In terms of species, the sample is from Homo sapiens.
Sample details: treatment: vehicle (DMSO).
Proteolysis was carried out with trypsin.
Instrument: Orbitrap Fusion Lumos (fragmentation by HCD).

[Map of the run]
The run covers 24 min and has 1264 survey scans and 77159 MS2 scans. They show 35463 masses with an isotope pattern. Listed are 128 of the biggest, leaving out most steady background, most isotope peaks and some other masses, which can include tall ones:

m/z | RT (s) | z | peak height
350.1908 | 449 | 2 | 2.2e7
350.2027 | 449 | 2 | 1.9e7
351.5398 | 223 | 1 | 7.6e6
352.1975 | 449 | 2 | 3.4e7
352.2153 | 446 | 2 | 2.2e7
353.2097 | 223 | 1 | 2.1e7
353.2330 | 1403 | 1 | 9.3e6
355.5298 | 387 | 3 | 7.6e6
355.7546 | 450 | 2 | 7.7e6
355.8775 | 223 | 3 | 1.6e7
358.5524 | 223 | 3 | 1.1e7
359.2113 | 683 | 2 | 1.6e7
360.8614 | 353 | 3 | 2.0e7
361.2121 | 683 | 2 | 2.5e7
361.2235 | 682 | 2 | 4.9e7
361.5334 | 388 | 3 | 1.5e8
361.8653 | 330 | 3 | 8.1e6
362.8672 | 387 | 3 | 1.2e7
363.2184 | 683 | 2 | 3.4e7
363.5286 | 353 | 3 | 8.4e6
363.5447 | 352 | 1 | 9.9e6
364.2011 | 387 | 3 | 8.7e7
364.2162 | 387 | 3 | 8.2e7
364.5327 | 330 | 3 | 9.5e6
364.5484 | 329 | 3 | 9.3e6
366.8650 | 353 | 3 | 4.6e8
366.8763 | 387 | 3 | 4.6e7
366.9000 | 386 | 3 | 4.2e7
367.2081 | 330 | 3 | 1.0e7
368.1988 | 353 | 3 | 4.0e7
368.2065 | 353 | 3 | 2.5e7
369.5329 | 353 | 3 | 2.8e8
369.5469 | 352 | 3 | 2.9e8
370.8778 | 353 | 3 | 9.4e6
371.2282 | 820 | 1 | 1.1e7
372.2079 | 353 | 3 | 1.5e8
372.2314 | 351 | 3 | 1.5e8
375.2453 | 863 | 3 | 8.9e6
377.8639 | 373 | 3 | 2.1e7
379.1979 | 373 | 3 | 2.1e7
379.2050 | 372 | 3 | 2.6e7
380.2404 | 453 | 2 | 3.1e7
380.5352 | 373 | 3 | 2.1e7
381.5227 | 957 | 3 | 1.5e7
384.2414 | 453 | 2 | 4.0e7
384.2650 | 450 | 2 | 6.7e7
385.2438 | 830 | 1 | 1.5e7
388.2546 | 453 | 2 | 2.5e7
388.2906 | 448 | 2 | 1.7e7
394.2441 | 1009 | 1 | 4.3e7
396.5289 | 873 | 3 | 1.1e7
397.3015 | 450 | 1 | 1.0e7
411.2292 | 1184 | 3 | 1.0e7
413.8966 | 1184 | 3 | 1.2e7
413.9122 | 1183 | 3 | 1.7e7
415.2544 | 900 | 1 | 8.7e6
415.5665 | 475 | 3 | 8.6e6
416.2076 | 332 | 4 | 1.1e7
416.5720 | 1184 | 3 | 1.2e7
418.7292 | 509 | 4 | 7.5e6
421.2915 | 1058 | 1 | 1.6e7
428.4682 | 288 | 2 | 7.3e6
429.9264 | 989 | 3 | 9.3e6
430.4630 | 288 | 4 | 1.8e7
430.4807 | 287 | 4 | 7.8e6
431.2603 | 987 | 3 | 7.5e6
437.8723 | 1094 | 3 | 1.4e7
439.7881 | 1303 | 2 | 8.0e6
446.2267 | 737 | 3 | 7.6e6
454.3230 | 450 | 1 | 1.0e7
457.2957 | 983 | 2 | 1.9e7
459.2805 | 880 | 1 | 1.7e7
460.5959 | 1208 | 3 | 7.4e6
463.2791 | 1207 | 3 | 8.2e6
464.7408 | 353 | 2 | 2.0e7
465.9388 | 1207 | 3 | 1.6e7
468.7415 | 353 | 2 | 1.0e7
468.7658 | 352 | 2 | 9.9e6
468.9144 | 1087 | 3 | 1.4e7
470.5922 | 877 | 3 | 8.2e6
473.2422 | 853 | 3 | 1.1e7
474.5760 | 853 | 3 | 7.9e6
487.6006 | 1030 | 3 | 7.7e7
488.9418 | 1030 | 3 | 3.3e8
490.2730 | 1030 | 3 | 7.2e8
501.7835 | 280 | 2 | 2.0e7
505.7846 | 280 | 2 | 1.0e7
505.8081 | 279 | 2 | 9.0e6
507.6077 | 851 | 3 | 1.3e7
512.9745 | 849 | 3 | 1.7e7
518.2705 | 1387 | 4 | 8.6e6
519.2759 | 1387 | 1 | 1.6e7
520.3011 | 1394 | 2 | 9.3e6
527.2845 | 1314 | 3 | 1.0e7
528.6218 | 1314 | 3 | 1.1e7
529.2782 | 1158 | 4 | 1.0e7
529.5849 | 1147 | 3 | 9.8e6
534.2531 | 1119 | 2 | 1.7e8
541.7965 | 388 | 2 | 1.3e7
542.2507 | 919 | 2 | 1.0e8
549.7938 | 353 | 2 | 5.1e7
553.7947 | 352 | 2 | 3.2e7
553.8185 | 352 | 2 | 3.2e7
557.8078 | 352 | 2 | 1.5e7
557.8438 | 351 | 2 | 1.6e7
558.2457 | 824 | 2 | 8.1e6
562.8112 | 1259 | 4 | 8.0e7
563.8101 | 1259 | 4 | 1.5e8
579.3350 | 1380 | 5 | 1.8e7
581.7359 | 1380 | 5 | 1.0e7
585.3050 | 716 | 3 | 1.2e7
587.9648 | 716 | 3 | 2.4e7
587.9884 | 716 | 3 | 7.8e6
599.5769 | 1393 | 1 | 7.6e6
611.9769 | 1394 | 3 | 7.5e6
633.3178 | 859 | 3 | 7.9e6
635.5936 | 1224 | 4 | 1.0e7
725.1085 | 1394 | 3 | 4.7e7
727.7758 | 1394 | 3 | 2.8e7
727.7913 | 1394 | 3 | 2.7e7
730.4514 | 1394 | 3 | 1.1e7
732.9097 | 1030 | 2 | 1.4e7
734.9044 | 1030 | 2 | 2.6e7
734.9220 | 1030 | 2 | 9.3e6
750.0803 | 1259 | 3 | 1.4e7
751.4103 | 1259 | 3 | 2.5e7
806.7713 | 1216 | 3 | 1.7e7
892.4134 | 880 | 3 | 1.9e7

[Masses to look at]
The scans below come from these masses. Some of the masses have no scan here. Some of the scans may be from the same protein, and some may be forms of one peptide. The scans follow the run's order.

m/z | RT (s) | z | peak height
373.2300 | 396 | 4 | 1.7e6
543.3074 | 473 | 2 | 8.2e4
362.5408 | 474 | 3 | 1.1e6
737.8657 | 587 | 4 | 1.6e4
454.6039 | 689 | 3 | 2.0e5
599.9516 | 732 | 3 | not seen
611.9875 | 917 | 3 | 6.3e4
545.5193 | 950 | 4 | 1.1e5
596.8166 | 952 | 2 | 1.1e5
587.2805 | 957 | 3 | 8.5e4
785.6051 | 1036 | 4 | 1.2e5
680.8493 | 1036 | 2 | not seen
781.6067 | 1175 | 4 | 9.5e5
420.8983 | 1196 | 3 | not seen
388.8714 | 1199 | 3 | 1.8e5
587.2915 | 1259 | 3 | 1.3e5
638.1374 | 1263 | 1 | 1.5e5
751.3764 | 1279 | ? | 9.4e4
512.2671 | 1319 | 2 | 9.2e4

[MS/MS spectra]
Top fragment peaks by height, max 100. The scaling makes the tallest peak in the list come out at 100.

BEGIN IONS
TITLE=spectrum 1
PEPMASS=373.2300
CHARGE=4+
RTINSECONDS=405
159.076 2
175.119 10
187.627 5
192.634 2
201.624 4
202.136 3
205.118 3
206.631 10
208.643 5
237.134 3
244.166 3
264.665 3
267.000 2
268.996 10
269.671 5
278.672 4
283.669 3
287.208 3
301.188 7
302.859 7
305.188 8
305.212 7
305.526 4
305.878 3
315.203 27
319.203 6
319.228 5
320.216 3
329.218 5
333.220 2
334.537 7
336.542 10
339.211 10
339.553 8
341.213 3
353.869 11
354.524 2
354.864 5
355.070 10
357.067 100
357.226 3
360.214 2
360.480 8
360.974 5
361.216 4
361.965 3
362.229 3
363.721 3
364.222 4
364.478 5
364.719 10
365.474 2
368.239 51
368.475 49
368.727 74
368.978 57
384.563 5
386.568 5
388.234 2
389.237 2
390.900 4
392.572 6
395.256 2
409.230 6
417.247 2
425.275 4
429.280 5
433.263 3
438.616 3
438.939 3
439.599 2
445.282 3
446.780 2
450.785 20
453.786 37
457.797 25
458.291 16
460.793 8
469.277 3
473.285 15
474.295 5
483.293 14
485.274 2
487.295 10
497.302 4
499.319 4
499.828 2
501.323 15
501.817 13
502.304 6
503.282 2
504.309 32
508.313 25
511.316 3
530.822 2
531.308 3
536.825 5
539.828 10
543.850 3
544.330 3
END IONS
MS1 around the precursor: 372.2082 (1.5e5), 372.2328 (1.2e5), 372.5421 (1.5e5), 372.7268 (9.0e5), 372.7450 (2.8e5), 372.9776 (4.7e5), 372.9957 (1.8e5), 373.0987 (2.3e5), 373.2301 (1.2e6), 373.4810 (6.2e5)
Sequence: no confident match

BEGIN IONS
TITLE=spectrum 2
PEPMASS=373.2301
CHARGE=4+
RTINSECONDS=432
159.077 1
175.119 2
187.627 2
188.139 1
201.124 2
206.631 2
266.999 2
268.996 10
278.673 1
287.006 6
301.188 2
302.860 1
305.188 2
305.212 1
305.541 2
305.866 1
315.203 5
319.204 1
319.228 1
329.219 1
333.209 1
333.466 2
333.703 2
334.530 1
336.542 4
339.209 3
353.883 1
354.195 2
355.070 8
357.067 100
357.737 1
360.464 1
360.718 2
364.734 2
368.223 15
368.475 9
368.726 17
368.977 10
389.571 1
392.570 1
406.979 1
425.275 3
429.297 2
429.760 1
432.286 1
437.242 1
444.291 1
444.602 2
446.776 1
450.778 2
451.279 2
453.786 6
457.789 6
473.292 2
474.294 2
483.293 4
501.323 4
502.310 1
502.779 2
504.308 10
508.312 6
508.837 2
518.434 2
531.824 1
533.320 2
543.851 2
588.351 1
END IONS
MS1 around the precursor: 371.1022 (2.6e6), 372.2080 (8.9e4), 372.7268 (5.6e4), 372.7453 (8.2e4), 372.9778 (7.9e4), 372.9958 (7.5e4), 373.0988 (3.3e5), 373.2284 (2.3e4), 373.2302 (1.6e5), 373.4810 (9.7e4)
Sequence: no peptide assigned

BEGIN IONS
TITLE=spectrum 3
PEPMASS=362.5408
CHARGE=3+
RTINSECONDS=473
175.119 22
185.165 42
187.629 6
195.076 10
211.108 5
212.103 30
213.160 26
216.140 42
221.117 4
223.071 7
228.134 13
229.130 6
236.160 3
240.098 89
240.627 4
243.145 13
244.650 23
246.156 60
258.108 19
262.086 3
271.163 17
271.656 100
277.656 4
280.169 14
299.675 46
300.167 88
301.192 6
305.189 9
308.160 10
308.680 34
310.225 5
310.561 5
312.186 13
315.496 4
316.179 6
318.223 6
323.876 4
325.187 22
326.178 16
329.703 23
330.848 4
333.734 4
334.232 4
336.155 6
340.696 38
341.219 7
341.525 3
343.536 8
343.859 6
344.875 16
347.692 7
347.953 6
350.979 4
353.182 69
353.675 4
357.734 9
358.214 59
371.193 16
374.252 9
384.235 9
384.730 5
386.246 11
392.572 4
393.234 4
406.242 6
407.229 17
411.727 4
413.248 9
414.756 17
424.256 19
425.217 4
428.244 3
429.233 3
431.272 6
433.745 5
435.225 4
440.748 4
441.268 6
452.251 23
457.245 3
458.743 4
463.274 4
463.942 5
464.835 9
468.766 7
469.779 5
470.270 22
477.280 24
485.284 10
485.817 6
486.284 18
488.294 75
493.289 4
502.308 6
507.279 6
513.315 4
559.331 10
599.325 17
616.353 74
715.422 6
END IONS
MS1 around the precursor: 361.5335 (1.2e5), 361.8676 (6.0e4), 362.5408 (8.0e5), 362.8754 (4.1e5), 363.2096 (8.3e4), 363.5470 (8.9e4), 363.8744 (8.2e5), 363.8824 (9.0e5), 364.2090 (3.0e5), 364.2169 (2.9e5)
Sequence: EQLVQK[GG]AR [0.99]
Protein: 14-3-3 protein gamma (YWHAG, P61981)
Marked peaks: y1 175.119, y2 246.156, y3 488.294, y3(2+) 244.650, y4 616.353, y4(2+) 308.680, y5 715.422, y5(2+) 358.214, y6(2+) 414.756, b2 258.108, b3 371.193, y2-NH3 229.130, y4-NH3 599.325, y4-NH3(2+) 300.167, y6-NH3(2+) 406.242, b2-H2O 240.098, b3-H2O 353.182, b4-H2O 452.251, b6-H2O(2+) 411.727, internal-LV-CO 185.165, internal-LV 213.160, internal-VQ 228.134, internal-QLV 341.219, internal-VQK[GG] 470.270

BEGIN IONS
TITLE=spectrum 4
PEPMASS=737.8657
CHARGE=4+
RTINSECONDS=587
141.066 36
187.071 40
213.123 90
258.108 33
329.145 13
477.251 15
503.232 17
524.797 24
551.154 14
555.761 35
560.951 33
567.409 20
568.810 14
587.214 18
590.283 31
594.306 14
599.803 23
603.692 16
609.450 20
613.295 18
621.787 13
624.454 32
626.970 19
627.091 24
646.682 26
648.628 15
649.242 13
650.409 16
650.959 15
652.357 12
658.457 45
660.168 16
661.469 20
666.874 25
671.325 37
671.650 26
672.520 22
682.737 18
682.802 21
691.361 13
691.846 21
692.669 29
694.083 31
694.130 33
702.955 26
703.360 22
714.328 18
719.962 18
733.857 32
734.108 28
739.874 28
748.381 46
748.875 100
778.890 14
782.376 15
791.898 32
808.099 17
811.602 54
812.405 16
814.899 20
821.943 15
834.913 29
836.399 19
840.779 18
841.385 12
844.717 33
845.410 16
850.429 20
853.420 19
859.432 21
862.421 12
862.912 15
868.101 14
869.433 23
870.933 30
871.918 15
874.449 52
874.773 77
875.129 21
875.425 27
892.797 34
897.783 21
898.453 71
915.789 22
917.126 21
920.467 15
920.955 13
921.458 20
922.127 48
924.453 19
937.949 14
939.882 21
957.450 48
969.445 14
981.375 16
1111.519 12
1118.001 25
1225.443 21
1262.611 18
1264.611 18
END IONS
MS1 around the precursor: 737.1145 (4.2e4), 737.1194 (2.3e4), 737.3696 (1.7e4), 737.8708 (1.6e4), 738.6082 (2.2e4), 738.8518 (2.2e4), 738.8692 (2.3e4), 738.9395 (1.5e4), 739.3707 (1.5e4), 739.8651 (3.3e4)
Sequence: VTVLHYSGNVSSPKHAMWMRFTEDR [0.20]; TGSESSVDR[Label:13C(6)15N(4)]LM[Oxidation]K[Label:13C(6)15N(2)]QISSFVSEISDEFK[Label:13C(6)15N(2)] [0.10]; another sequence or form [0.70]
More than one sequence is compatible with the scan.
Marked peaks for the leading candidate: y15(3+) 626.970, b9-H2O(2+) 477.251

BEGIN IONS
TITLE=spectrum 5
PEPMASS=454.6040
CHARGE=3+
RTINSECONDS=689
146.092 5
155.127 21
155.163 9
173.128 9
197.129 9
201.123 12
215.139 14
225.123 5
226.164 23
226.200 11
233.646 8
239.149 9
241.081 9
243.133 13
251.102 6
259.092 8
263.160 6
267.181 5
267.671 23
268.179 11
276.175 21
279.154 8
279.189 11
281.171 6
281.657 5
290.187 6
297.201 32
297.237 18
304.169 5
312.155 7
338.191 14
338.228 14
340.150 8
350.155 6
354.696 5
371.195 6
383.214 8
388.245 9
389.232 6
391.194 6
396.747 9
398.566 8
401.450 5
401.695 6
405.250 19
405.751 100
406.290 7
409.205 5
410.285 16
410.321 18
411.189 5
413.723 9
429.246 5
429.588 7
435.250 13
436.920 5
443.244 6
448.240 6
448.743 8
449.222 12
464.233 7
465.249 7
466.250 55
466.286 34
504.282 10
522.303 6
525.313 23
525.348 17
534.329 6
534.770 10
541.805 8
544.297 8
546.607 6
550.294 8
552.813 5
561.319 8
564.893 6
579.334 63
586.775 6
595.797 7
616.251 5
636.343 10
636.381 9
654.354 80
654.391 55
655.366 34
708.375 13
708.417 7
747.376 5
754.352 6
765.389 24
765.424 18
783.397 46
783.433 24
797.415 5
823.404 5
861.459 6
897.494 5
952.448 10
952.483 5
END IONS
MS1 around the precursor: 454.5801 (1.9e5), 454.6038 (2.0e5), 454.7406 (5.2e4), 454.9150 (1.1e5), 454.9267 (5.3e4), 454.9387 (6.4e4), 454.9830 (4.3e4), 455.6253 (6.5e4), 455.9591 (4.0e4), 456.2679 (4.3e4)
Sequence: MVLK[Label:13C(6)15N(2)]VEELVTGK[Label:13C(6)15N(2)] [0.30]; another sequence or form [0.70]
Protein: Ankyrin repeat domain-containing protein 1 (ANKRD1, Q15327), if the peptide is right
Marked peaks: y1 155.127, y5 525.348, y6 654.391, y7 783.433, b6 708.417, b9(2+) 525.313, y6-H2O 636.381, y7-H2O 765.424, y7-H2O(2+) 383.214

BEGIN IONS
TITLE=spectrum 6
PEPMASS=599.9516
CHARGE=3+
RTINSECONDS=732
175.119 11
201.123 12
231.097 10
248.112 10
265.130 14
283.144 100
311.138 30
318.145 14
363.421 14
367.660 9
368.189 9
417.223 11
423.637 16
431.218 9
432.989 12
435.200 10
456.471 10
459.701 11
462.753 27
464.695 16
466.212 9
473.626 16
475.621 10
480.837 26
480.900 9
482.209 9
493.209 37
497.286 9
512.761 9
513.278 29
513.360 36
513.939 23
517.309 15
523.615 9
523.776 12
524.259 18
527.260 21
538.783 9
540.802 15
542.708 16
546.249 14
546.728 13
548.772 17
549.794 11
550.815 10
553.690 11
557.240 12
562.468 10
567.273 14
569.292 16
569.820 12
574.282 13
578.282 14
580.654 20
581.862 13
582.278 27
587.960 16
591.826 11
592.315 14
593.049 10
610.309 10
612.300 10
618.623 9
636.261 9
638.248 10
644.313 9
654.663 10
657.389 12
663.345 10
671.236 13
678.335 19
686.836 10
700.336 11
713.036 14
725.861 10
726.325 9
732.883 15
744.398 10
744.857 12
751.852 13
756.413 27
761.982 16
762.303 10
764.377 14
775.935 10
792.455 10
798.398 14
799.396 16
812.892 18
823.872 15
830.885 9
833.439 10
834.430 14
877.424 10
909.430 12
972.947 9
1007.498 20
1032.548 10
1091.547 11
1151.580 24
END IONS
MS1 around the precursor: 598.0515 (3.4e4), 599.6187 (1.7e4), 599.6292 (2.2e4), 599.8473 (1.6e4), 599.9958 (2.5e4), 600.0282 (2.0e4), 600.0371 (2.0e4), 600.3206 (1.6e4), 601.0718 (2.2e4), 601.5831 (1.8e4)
Sequence: unknown

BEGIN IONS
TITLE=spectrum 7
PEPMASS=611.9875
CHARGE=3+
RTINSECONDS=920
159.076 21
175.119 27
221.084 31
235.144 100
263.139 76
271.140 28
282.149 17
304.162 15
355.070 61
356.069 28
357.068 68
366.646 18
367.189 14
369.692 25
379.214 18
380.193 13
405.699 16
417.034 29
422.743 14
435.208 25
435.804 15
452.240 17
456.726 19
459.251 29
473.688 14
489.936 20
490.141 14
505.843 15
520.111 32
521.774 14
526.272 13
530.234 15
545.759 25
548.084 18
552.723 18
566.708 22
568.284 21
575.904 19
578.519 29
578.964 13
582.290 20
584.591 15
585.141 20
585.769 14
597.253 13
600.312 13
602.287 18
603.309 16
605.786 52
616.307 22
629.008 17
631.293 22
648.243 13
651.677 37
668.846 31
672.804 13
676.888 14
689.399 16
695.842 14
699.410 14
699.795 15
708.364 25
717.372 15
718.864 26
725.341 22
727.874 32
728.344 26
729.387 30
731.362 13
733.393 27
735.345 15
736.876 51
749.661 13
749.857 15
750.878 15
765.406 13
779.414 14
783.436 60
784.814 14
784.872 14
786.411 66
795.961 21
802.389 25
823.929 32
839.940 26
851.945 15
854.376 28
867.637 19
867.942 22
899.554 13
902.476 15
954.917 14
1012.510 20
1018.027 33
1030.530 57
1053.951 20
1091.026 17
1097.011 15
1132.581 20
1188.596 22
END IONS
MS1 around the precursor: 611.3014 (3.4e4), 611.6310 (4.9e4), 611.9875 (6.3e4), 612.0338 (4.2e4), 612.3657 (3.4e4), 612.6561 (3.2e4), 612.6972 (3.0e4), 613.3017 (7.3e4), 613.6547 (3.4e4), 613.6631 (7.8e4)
Sequence: VYVGNLGTGAGK[GG]GELER [0.99]
Protein: Serine/arginine-rich splicing factor 7 (SRSF7, Q16629)
Marked peaks: y1 175.119, y2 304.162, y5 603.309, y7 902.476, y9 1030.530, y11 1188.596, y13(2+) 708.364, y14(2+) 736.876, y15(2+) 786.411, y16(2+) 867.942, y16(3+) 578.964, b2 263.139, y9-H2O 1012.510, y14-H2O(2+) 727.874, a2 235.144, internal-VGN 271.140

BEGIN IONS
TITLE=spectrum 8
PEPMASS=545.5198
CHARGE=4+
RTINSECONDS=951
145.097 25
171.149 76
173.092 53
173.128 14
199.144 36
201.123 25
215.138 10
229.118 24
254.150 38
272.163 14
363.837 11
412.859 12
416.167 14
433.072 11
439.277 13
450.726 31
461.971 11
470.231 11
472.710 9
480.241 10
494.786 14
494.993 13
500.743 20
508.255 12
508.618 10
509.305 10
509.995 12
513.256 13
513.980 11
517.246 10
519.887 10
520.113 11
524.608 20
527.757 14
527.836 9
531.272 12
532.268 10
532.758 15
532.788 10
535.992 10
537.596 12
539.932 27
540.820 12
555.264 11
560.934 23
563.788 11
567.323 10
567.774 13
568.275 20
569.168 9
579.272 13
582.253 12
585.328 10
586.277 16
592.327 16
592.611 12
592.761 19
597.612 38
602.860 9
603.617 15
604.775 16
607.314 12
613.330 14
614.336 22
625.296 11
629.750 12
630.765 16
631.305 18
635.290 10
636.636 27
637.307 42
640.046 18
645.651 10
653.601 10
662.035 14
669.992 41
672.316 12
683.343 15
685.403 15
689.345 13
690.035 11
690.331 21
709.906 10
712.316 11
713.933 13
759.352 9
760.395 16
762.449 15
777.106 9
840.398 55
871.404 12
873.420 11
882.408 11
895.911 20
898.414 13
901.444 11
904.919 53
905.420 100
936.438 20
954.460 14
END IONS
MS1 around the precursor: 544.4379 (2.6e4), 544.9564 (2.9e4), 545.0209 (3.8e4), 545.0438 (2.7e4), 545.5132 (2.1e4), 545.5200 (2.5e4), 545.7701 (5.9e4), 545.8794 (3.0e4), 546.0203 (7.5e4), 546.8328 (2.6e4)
Sequence: ATVVESSEK[GG]AYSEAHEISK [0.45]; ATVVESSEKAYSEAHEISK[GG] [0.45]
The peaks do not settle the modification site.
Protein: 14-3-3 protein gamma (YWHAG, P61981)
Marked peaks for the leading candidate: y5 613.330, y8(2+) 450.726, y10(2+) 567.774, y14(2+) 840.398, y15(2+) 904.919, y15(3+) 603.617, y16(2+) 954.460, y16(3+) 636.636, y18(4+) 527.757, b2 173.092, b3 272.163, y15-H2O(2+) 895.911, b3-H2O 254.150, b11-H2O(2+) 631.305, a2 145.097, y15(2+) isotope 905.420

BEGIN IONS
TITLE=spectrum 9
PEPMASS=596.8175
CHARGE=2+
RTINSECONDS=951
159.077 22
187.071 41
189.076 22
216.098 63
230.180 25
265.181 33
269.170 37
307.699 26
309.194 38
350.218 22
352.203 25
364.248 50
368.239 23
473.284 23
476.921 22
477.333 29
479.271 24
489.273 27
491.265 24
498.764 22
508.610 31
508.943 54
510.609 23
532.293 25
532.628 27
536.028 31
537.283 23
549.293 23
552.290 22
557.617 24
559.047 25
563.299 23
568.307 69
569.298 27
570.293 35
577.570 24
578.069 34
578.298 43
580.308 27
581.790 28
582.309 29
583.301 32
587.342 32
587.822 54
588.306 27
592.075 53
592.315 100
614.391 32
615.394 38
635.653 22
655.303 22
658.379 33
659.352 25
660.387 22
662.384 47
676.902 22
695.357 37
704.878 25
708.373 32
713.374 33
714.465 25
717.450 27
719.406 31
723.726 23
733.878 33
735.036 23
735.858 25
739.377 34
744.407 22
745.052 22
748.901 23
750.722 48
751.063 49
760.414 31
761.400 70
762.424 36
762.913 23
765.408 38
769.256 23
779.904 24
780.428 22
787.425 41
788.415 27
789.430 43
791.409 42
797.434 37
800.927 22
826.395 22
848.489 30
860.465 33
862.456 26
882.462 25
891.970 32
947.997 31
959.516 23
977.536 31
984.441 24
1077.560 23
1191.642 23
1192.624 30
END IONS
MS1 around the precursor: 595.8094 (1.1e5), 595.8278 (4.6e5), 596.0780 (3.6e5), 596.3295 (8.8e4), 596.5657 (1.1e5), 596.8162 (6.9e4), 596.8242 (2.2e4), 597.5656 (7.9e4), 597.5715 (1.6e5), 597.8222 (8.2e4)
Sequence: no peptide assigned

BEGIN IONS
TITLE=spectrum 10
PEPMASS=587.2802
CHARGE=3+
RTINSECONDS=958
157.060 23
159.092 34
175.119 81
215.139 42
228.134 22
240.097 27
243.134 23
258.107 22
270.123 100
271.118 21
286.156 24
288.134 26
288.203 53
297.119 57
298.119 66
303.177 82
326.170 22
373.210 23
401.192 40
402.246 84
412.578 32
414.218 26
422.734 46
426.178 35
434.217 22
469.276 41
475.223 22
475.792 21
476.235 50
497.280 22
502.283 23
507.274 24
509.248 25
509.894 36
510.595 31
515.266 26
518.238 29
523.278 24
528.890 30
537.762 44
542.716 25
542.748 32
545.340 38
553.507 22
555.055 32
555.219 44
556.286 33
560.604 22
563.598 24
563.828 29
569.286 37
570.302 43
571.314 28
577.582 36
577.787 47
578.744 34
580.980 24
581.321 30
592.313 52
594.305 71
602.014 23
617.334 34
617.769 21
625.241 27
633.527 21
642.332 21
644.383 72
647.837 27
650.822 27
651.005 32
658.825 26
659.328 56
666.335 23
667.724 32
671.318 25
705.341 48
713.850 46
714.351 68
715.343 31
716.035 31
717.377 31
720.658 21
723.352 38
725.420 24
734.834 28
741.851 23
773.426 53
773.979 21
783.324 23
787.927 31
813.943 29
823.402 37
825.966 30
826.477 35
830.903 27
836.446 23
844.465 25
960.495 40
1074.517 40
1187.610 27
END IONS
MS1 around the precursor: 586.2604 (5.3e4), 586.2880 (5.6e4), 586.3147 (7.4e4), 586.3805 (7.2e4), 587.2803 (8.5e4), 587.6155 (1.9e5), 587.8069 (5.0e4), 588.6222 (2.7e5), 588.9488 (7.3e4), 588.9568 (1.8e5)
Sequence: EWQELDDAEK[GG]VQR [0.99]
Protein: 26S proteasome non-ATPase regulatory subunit 2 (PSMD2, Q13200)
Marked peaks: y1 175.119, y2 303.177, y3 402.246, y4 644.383, y5 773.426, y6 844.465, y6(2+) 422.734, y8 1074.517, y8(2+) 537.762, y9 1187.610, y9(2+) 594.305, y10(2+) 658.825, y6-NH3(2+) 414.218, y11-H2O(2+) 713.850, b2-H2O 298.119, b3-H2O 426.178, b4-H2O 555.219, b6-H2O 783.324, a2 288.134, imm W 159.092, y11-H2O(2+) isotope 714.351

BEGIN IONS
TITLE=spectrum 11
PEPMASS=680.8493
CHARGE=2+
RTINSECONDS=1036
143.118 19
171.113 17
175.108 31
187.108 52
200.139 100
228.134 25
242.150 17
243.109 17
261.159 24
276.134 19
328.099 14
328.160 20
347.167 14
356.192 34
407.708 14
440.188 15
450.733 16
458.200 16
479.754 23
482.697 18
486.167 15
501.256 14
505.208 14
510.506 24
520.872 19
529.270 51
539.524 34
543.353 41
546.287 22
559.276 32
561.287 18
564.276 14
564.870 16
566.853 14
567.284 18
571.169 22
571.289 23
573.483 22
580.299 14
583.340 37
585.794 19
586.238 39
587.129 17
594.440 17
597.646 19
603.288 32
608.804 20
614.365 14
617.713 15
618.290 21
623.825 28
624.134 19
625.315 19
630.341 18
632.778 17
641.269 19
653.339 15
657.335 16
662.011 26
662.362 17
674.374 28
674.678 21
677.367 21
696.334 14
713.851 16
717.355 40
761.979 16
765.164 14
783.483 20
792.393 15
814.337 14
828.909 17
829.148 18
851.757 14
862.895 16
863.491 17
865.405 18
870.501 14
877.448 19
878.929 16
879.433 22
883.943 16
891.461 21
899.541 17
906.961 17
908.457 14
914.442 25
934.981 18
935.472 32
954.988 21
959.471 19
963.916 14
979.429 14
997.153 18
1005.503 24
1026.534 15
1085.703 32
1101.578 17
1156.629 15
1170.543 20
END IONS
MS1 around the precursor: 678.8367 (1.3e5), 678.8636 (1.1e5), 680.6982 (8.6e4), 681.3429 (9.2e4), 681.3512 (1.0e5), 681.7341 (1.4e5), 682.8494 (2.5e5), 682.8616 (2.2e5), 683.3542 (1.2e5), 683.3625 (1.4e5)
Sequence: NLQNVDM[Oxidation]K[GG]IGV [0.99]
Protein: CD44 antigen (CD44, P16070)
Marked peaks: y2 175.108, y5 677.367, y6 792.393, y7 891.461, y8 1005.503, y9(2+) 567.284, y10(2+) 623.825, b2 228.134, b3 356.192, b7-NH3 814.337, a2 200.139

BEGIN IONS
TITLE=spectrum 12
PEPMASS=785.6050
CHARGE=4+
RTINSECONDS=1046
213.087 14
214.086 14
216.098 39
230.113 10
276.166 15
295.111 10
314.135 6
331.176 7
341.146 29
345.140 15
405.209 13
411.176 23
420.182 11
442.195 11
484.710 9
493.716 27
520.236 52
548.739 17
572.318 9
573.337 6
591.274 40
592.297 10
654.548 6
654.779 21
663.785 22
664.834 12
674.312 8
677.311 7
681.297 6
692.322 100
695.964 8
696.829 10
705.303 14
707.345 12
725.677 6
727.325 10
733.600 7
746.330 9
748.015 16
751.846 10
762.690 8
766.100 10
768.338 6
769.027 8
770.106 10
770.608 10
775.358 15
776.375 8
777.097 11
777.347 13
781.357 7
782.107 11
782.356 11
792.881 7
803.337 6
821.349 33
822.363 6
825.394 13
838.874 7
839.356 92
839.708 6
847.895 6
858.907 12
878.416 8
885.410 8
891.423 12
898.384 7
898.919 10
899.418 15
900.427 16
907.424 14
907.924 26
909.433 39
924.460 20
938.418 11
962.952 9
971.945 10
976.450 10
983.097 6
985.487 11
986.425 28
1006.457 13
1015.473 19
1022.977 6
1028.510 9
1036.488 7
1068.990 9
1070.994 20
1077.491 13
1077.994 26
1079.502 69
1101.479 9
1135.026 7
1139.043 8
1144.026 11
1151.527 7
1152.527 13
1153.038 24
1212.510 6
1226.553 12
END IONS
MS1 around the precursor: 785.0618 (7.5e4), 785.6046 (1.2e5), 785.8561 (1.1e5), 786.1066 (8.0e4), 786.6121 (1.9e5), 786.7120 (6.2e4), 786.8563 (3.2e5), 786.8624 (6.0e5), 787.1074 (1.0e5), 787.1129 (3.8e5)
Sequence: SQEMVHLVNK[GG]ESSETPDQFM[Oxidation]TADETR [0.90]
Protein: CD44 antigen (CD44, P16070)
Marked peaks: y2 276.166, y3 405.209, y4 520.236, y5 591.274, y6 692.322, y7 839.356, y7(2+) 420.182, y8 986.425, y8(2+) 493.716, y11(2+) 663.785, b2 216.098, b3 345.140, b7 825.394, b8 924.460, b15(2+) 907.424, b18(2+) 1077.491, y6-H2O 674.312, y7-CH4SO 775.358, y7-H2O 821.349, y7-H2O(2+) 411.176, y8-H2O(2+) 484.710, y9-H2O(2+) 548.739, y11-H2O(2+) 654.779, y12-H2O(2+) 705.303, b11-NH3(2+) 696.829, b14-H2O(2+) 847.895, internal-PD 213.087, internal-FM[Oxidation] 295.111, internal-TPD 314.135, internal-PDQ 341.146, internal-TPDQ 442.195, b15(2+) isotope 907.924, b18(2+) isotope 1077.994

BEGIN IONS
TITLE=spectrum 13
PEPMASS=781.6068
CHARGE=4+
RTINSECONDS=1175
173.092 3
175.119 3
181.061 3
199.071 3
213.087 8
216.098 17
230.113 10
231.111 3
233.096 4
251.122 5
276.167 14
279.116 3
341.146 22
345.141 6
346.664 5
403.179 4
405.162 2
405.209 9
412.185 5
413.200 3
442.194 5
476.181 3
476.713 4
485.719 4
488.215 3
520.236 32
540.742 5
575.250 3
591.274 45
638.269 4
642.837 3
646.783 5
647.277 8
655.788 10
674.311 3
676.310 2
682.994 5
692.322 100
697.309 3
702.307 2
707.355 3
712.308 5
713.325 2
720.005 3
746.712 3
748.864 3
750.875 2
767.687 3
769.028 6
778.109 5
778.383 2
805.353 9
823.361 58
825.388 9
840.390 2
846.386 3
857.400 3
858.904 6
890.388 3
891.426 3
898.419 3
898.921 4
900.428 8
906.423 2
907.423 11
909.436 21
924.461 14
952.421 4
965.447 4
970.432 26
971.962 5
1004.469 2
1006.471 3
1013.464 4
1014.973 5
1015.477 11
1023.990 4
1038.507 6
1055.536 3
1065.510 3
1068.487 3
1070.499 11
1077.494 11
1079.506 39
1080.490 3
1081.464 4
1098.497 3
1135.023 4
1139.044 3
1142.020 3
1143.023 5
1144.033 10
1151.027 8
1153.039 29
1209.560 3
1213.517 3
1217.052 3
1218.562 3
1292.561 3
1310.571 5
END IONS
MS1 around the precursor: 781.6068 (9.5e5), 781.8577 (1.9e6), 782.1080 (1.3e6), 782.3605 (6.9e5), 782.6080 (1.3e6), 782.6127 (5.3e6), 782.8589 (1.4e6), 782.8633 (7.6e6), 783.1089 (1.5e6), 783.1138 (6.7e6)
Compared with scan 12, this peptide measures about 15.99 Da lighter. The peaks in common include that scan's b8, b15(2+), b18(2+), y2, y3, y4, y5 and y6. Moved by the same mass, divided by the ion's charge: that scan's y7 to 823.361, y7(2+) to 412.185, y8 to 970.432, y8(2+) to 485.719, y11(2+) to 655.788.
Sequence: SQEMVHLVNK[GG]ESSETPDQFMTADETR [0.99]
Protein: CD44 antigen (CD44, P16070)
Marked peaks: y1 175.119, y2 276.167, y3 405.209, y4 520.236, y5 591.274, y6 692.322, y6(2+) 346.664, y7 823.361, y7(2+) 412.185, y8 970.432, y8(2+) 485.719, y9 1098.497, y10 1213.517, y11 1310.571, y11(2+) 655.788, b2 216.098, b3 345.141, b4 476.181, b5 575.250, b6 712.308, b7 825.388, b7(2+) 413.200, b8 924.461, b9 1038.507, b12(2+) 748.864, b15(2+) 907.423, b17(2+) 1013.464, b18(2+) 1077.494, b19(2+) 1151.027, b19(3+) 767.687, y6-H2O 674.311, y7-H2O 805.353, y7-H2O(2+) 403.179, y8-H2O 952.421, y8-H2O(2+) 476.713, y9-NH3 1081.464, y9-H2O(2+) 540.742, y11-H2O 1292.561, y11-H2O(2+) 646.783, y11-NH3(2+) 647.277, y12-H2O(2+) 697.309, b2-NH3 199.071, b15-H2O(2+) 898.419, b18-H2O(2+) 1068.487, b19-H2O(2+) 1142.020, internal-TA 173.092, internal-PD 213.087, internal-MT 233.096, internal-FM-CO 251.122, internal-FM 279.116, internal-PDQ 341.146, internal-SSET 405.162, internal-TPDQ 442.194, internal-QEMV 488.215, b15-H2O(2+) isotope 898.921

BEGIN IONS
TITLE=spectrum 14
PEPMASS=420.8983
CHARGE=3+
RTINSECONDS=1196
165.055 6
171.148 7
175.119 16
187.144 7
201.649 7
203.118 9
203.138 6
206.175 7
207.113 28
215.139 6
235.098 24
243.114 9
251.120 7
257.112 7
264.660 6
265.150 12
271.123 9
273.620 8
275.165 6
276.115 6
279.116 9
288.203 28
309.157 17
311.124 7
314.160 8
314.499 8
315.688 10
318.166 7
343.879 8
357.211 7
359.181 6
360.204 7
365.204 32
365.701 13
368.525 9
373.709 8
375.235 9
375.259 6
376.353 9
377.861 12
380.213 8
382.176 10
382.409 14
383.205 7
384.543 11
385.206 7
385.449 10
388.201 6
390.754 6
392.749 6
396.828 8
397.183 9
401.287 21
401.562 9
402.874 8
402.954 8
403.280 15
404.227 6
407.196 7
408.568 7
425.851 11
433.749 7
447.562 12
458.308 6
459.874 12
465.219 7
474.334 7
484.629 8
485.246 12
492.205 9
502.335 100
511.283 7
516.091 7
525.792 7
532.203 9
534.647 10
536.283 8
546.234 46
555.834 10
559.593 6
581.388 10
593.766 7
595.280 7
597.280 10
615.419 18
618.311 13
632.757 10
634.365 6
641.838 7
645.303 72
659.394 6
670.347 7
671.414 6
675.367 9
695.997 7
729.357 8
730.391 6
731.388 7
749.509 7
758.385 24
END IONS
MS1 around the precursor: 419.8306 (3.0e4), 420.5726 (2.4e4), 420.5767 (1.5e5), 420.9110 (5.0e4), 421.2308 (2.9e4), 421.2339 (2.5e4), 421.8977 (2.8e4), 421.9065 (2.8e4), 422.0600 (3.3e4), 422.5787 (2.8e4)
Sequence: EDTVQVSTLLR [0.15]; VTSLETVAQFR[Label:13C(6)15N(4)] [0.10]; another sequence or form [0.75]
More than one sequence is compatible with the scan.
Marked peaks for the leading candidate: y1 175.119, y2 288.203, y3 401.287, y4 502.335, y6-NH3 671.414

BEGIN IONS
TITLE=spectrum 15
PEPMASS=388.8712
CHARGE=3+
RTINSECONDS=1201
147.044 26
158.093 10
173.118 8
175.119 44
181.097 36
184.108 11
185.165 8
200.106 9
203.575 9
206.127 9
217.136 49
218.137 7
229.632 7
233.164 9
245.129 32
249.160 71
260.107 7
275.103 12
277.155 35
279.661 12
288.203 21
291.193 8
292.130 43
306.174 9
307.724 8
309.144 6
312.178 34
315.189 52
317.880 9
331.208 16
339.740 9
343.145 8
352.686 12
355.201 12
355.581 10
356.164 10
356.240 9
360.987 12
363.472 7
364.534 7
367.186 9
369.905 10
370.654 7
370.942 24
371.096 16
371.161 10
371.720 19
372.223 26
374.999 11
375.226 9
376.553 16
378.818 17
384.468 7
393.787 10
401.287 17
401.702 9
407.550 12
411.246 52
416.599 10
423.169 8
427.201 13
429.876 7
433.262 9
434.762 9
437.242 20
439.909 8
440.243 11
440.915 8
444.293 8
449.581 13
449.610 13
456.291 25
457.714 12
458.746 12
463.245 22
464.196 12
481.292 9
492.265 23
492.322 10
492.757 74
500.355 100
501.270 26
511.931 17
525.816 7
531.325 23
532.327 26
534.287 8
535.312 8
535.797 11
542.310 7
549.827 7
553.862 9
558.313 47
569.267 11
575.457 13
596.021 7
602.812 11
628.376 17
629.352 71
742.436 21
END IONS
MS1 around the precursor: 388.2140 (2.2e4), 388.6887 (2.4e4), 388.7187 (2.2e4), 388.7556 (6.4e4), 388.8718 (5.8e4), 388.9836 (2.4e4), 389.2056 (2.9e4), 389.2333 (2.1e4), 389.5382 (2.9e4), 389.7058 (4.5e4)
Sequence: YQMLAFVHR [0.99]
Protein: ARF GTPase-activating protein GIT2 (GIT2, Q14161)
Marked peaks: y1 175.119, y2 312.178, y3 411.246, y3(2+) 206.127, y4 558.313, y4(2+) 279.661, y5 629.352, y6 742.436, y6(2+) 371.720, y7(2+) 437.242, y8(2+) 501.270, b2 292.130, b3 423.169, y1-NH3 158.093, y8-NH3(2+) 492.757, b2-NH3 275.103

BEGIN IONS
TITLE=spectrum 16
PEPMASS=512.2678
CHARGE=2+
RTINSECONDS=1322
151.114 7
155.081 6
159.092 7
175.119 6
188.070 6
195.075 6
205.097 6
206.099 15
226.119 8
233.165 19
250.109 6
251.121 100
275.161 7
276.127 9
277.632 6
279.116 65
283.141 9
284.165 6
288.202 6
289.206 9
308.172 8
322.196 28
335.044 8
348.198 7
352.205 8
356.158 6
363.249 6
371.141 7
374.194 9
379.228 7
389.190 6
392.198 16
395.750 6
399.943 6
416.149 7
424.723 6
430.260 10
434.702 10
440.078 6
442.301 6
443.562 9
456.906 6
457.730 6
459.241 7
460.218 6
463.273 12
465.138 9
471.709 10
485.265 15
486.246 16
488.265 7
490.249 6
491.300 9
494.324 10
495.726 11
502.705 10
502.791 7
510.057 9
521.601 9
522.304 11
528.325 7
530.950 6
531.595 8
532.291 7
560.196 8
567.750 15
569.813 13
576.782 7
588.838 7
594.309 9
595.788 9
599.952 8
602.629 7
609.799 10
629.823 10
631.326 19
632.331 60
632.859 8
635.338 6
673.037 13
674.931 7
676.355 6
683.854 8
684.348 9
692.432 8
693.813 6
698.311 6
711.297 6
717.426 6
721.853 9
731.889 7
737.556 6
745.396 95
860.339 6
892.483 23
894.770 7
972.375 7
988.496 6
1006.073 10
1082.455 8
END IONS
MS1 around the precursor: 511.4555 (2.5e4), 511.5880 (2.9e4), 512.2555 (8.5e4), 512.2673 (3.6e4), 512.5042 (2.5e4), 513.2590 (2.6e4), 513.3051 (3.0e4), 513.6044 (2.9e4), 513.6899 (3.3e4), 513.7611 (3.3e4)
Sequence: MFIFYGNK[Label:2H(4)] [0.98]
Protein: AP-2 complex subunit alpha-2 (AP2A2, O94973)
Marked peaks: y4 485.265, y5 632.331, y7 892.483, b2 279.116, b3 392.198, a2 251.121

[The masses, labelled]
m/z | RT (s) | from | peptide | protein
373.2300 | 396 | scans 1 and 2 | no label | -
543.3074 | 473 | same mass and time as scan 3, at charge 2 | EQLVQK[GG]AR | YWHAG
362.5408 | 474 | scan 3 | EQLVQK[GG]AR | YWHAG
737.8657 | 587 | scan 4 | VTVLHYSGNVSSPKHAMWMRFTEDR (only a guess) | -
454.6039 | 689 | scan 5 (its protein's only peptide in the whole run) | MVLK[Label:13C(6)15N(2)]VEELVTGK[Label:13C(6)15N(2)] (only a guess) | ANKRD1, if the peptide is right (rests on one peptide)
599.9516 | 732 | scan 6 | no label | -
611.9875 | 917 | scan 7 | VYVGNLGTGAGK[GG]GELER | SRSF7
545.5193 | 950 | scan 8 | ATVVESSEK[GG]AYSEAHEISK (site uncertain) | YWHAG
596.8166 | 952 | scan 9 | no label | -
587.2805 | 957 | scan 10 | EWQELDDAEK[GG]VQR | PSMD2
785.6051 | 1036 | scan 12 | SQEMVHLVNK[GG]ESSETPDQFM[Oxidation]TADETR | CD44
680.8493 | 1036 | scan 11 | NLQNVDM[Oxidation]K[GG]IGV | CD44
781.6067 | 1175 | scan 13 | SQEMVHLVNK[GG]ESSETPDQFMTADETR | CD44
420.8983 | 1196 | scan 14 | EDTVQVSTLLR (only a guess) | -
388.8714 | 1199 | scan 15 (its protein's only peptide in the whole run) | YQMLAFVHR | GIT2 (rests on one peptide)
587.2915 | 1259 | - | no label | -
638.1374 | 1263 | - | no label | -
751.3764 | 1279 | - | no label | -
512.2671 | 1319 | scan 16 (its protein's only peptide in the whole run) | MFIFYGNK[Label:2H(4)] | AP2A2 (rests on one peptide)

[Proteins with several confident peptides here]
- Scans 3 and 8: 2 peptides of 14-3-3 protein gamma (YWHAG, P61981). These scans cover residues 5-12 and 144-162 of its 247 residues.
- Scans 11, 12 and 13: 2 peptides of CD44 antigen (CD44, P16070). These scans cover residues 706-742 of its 742 residues.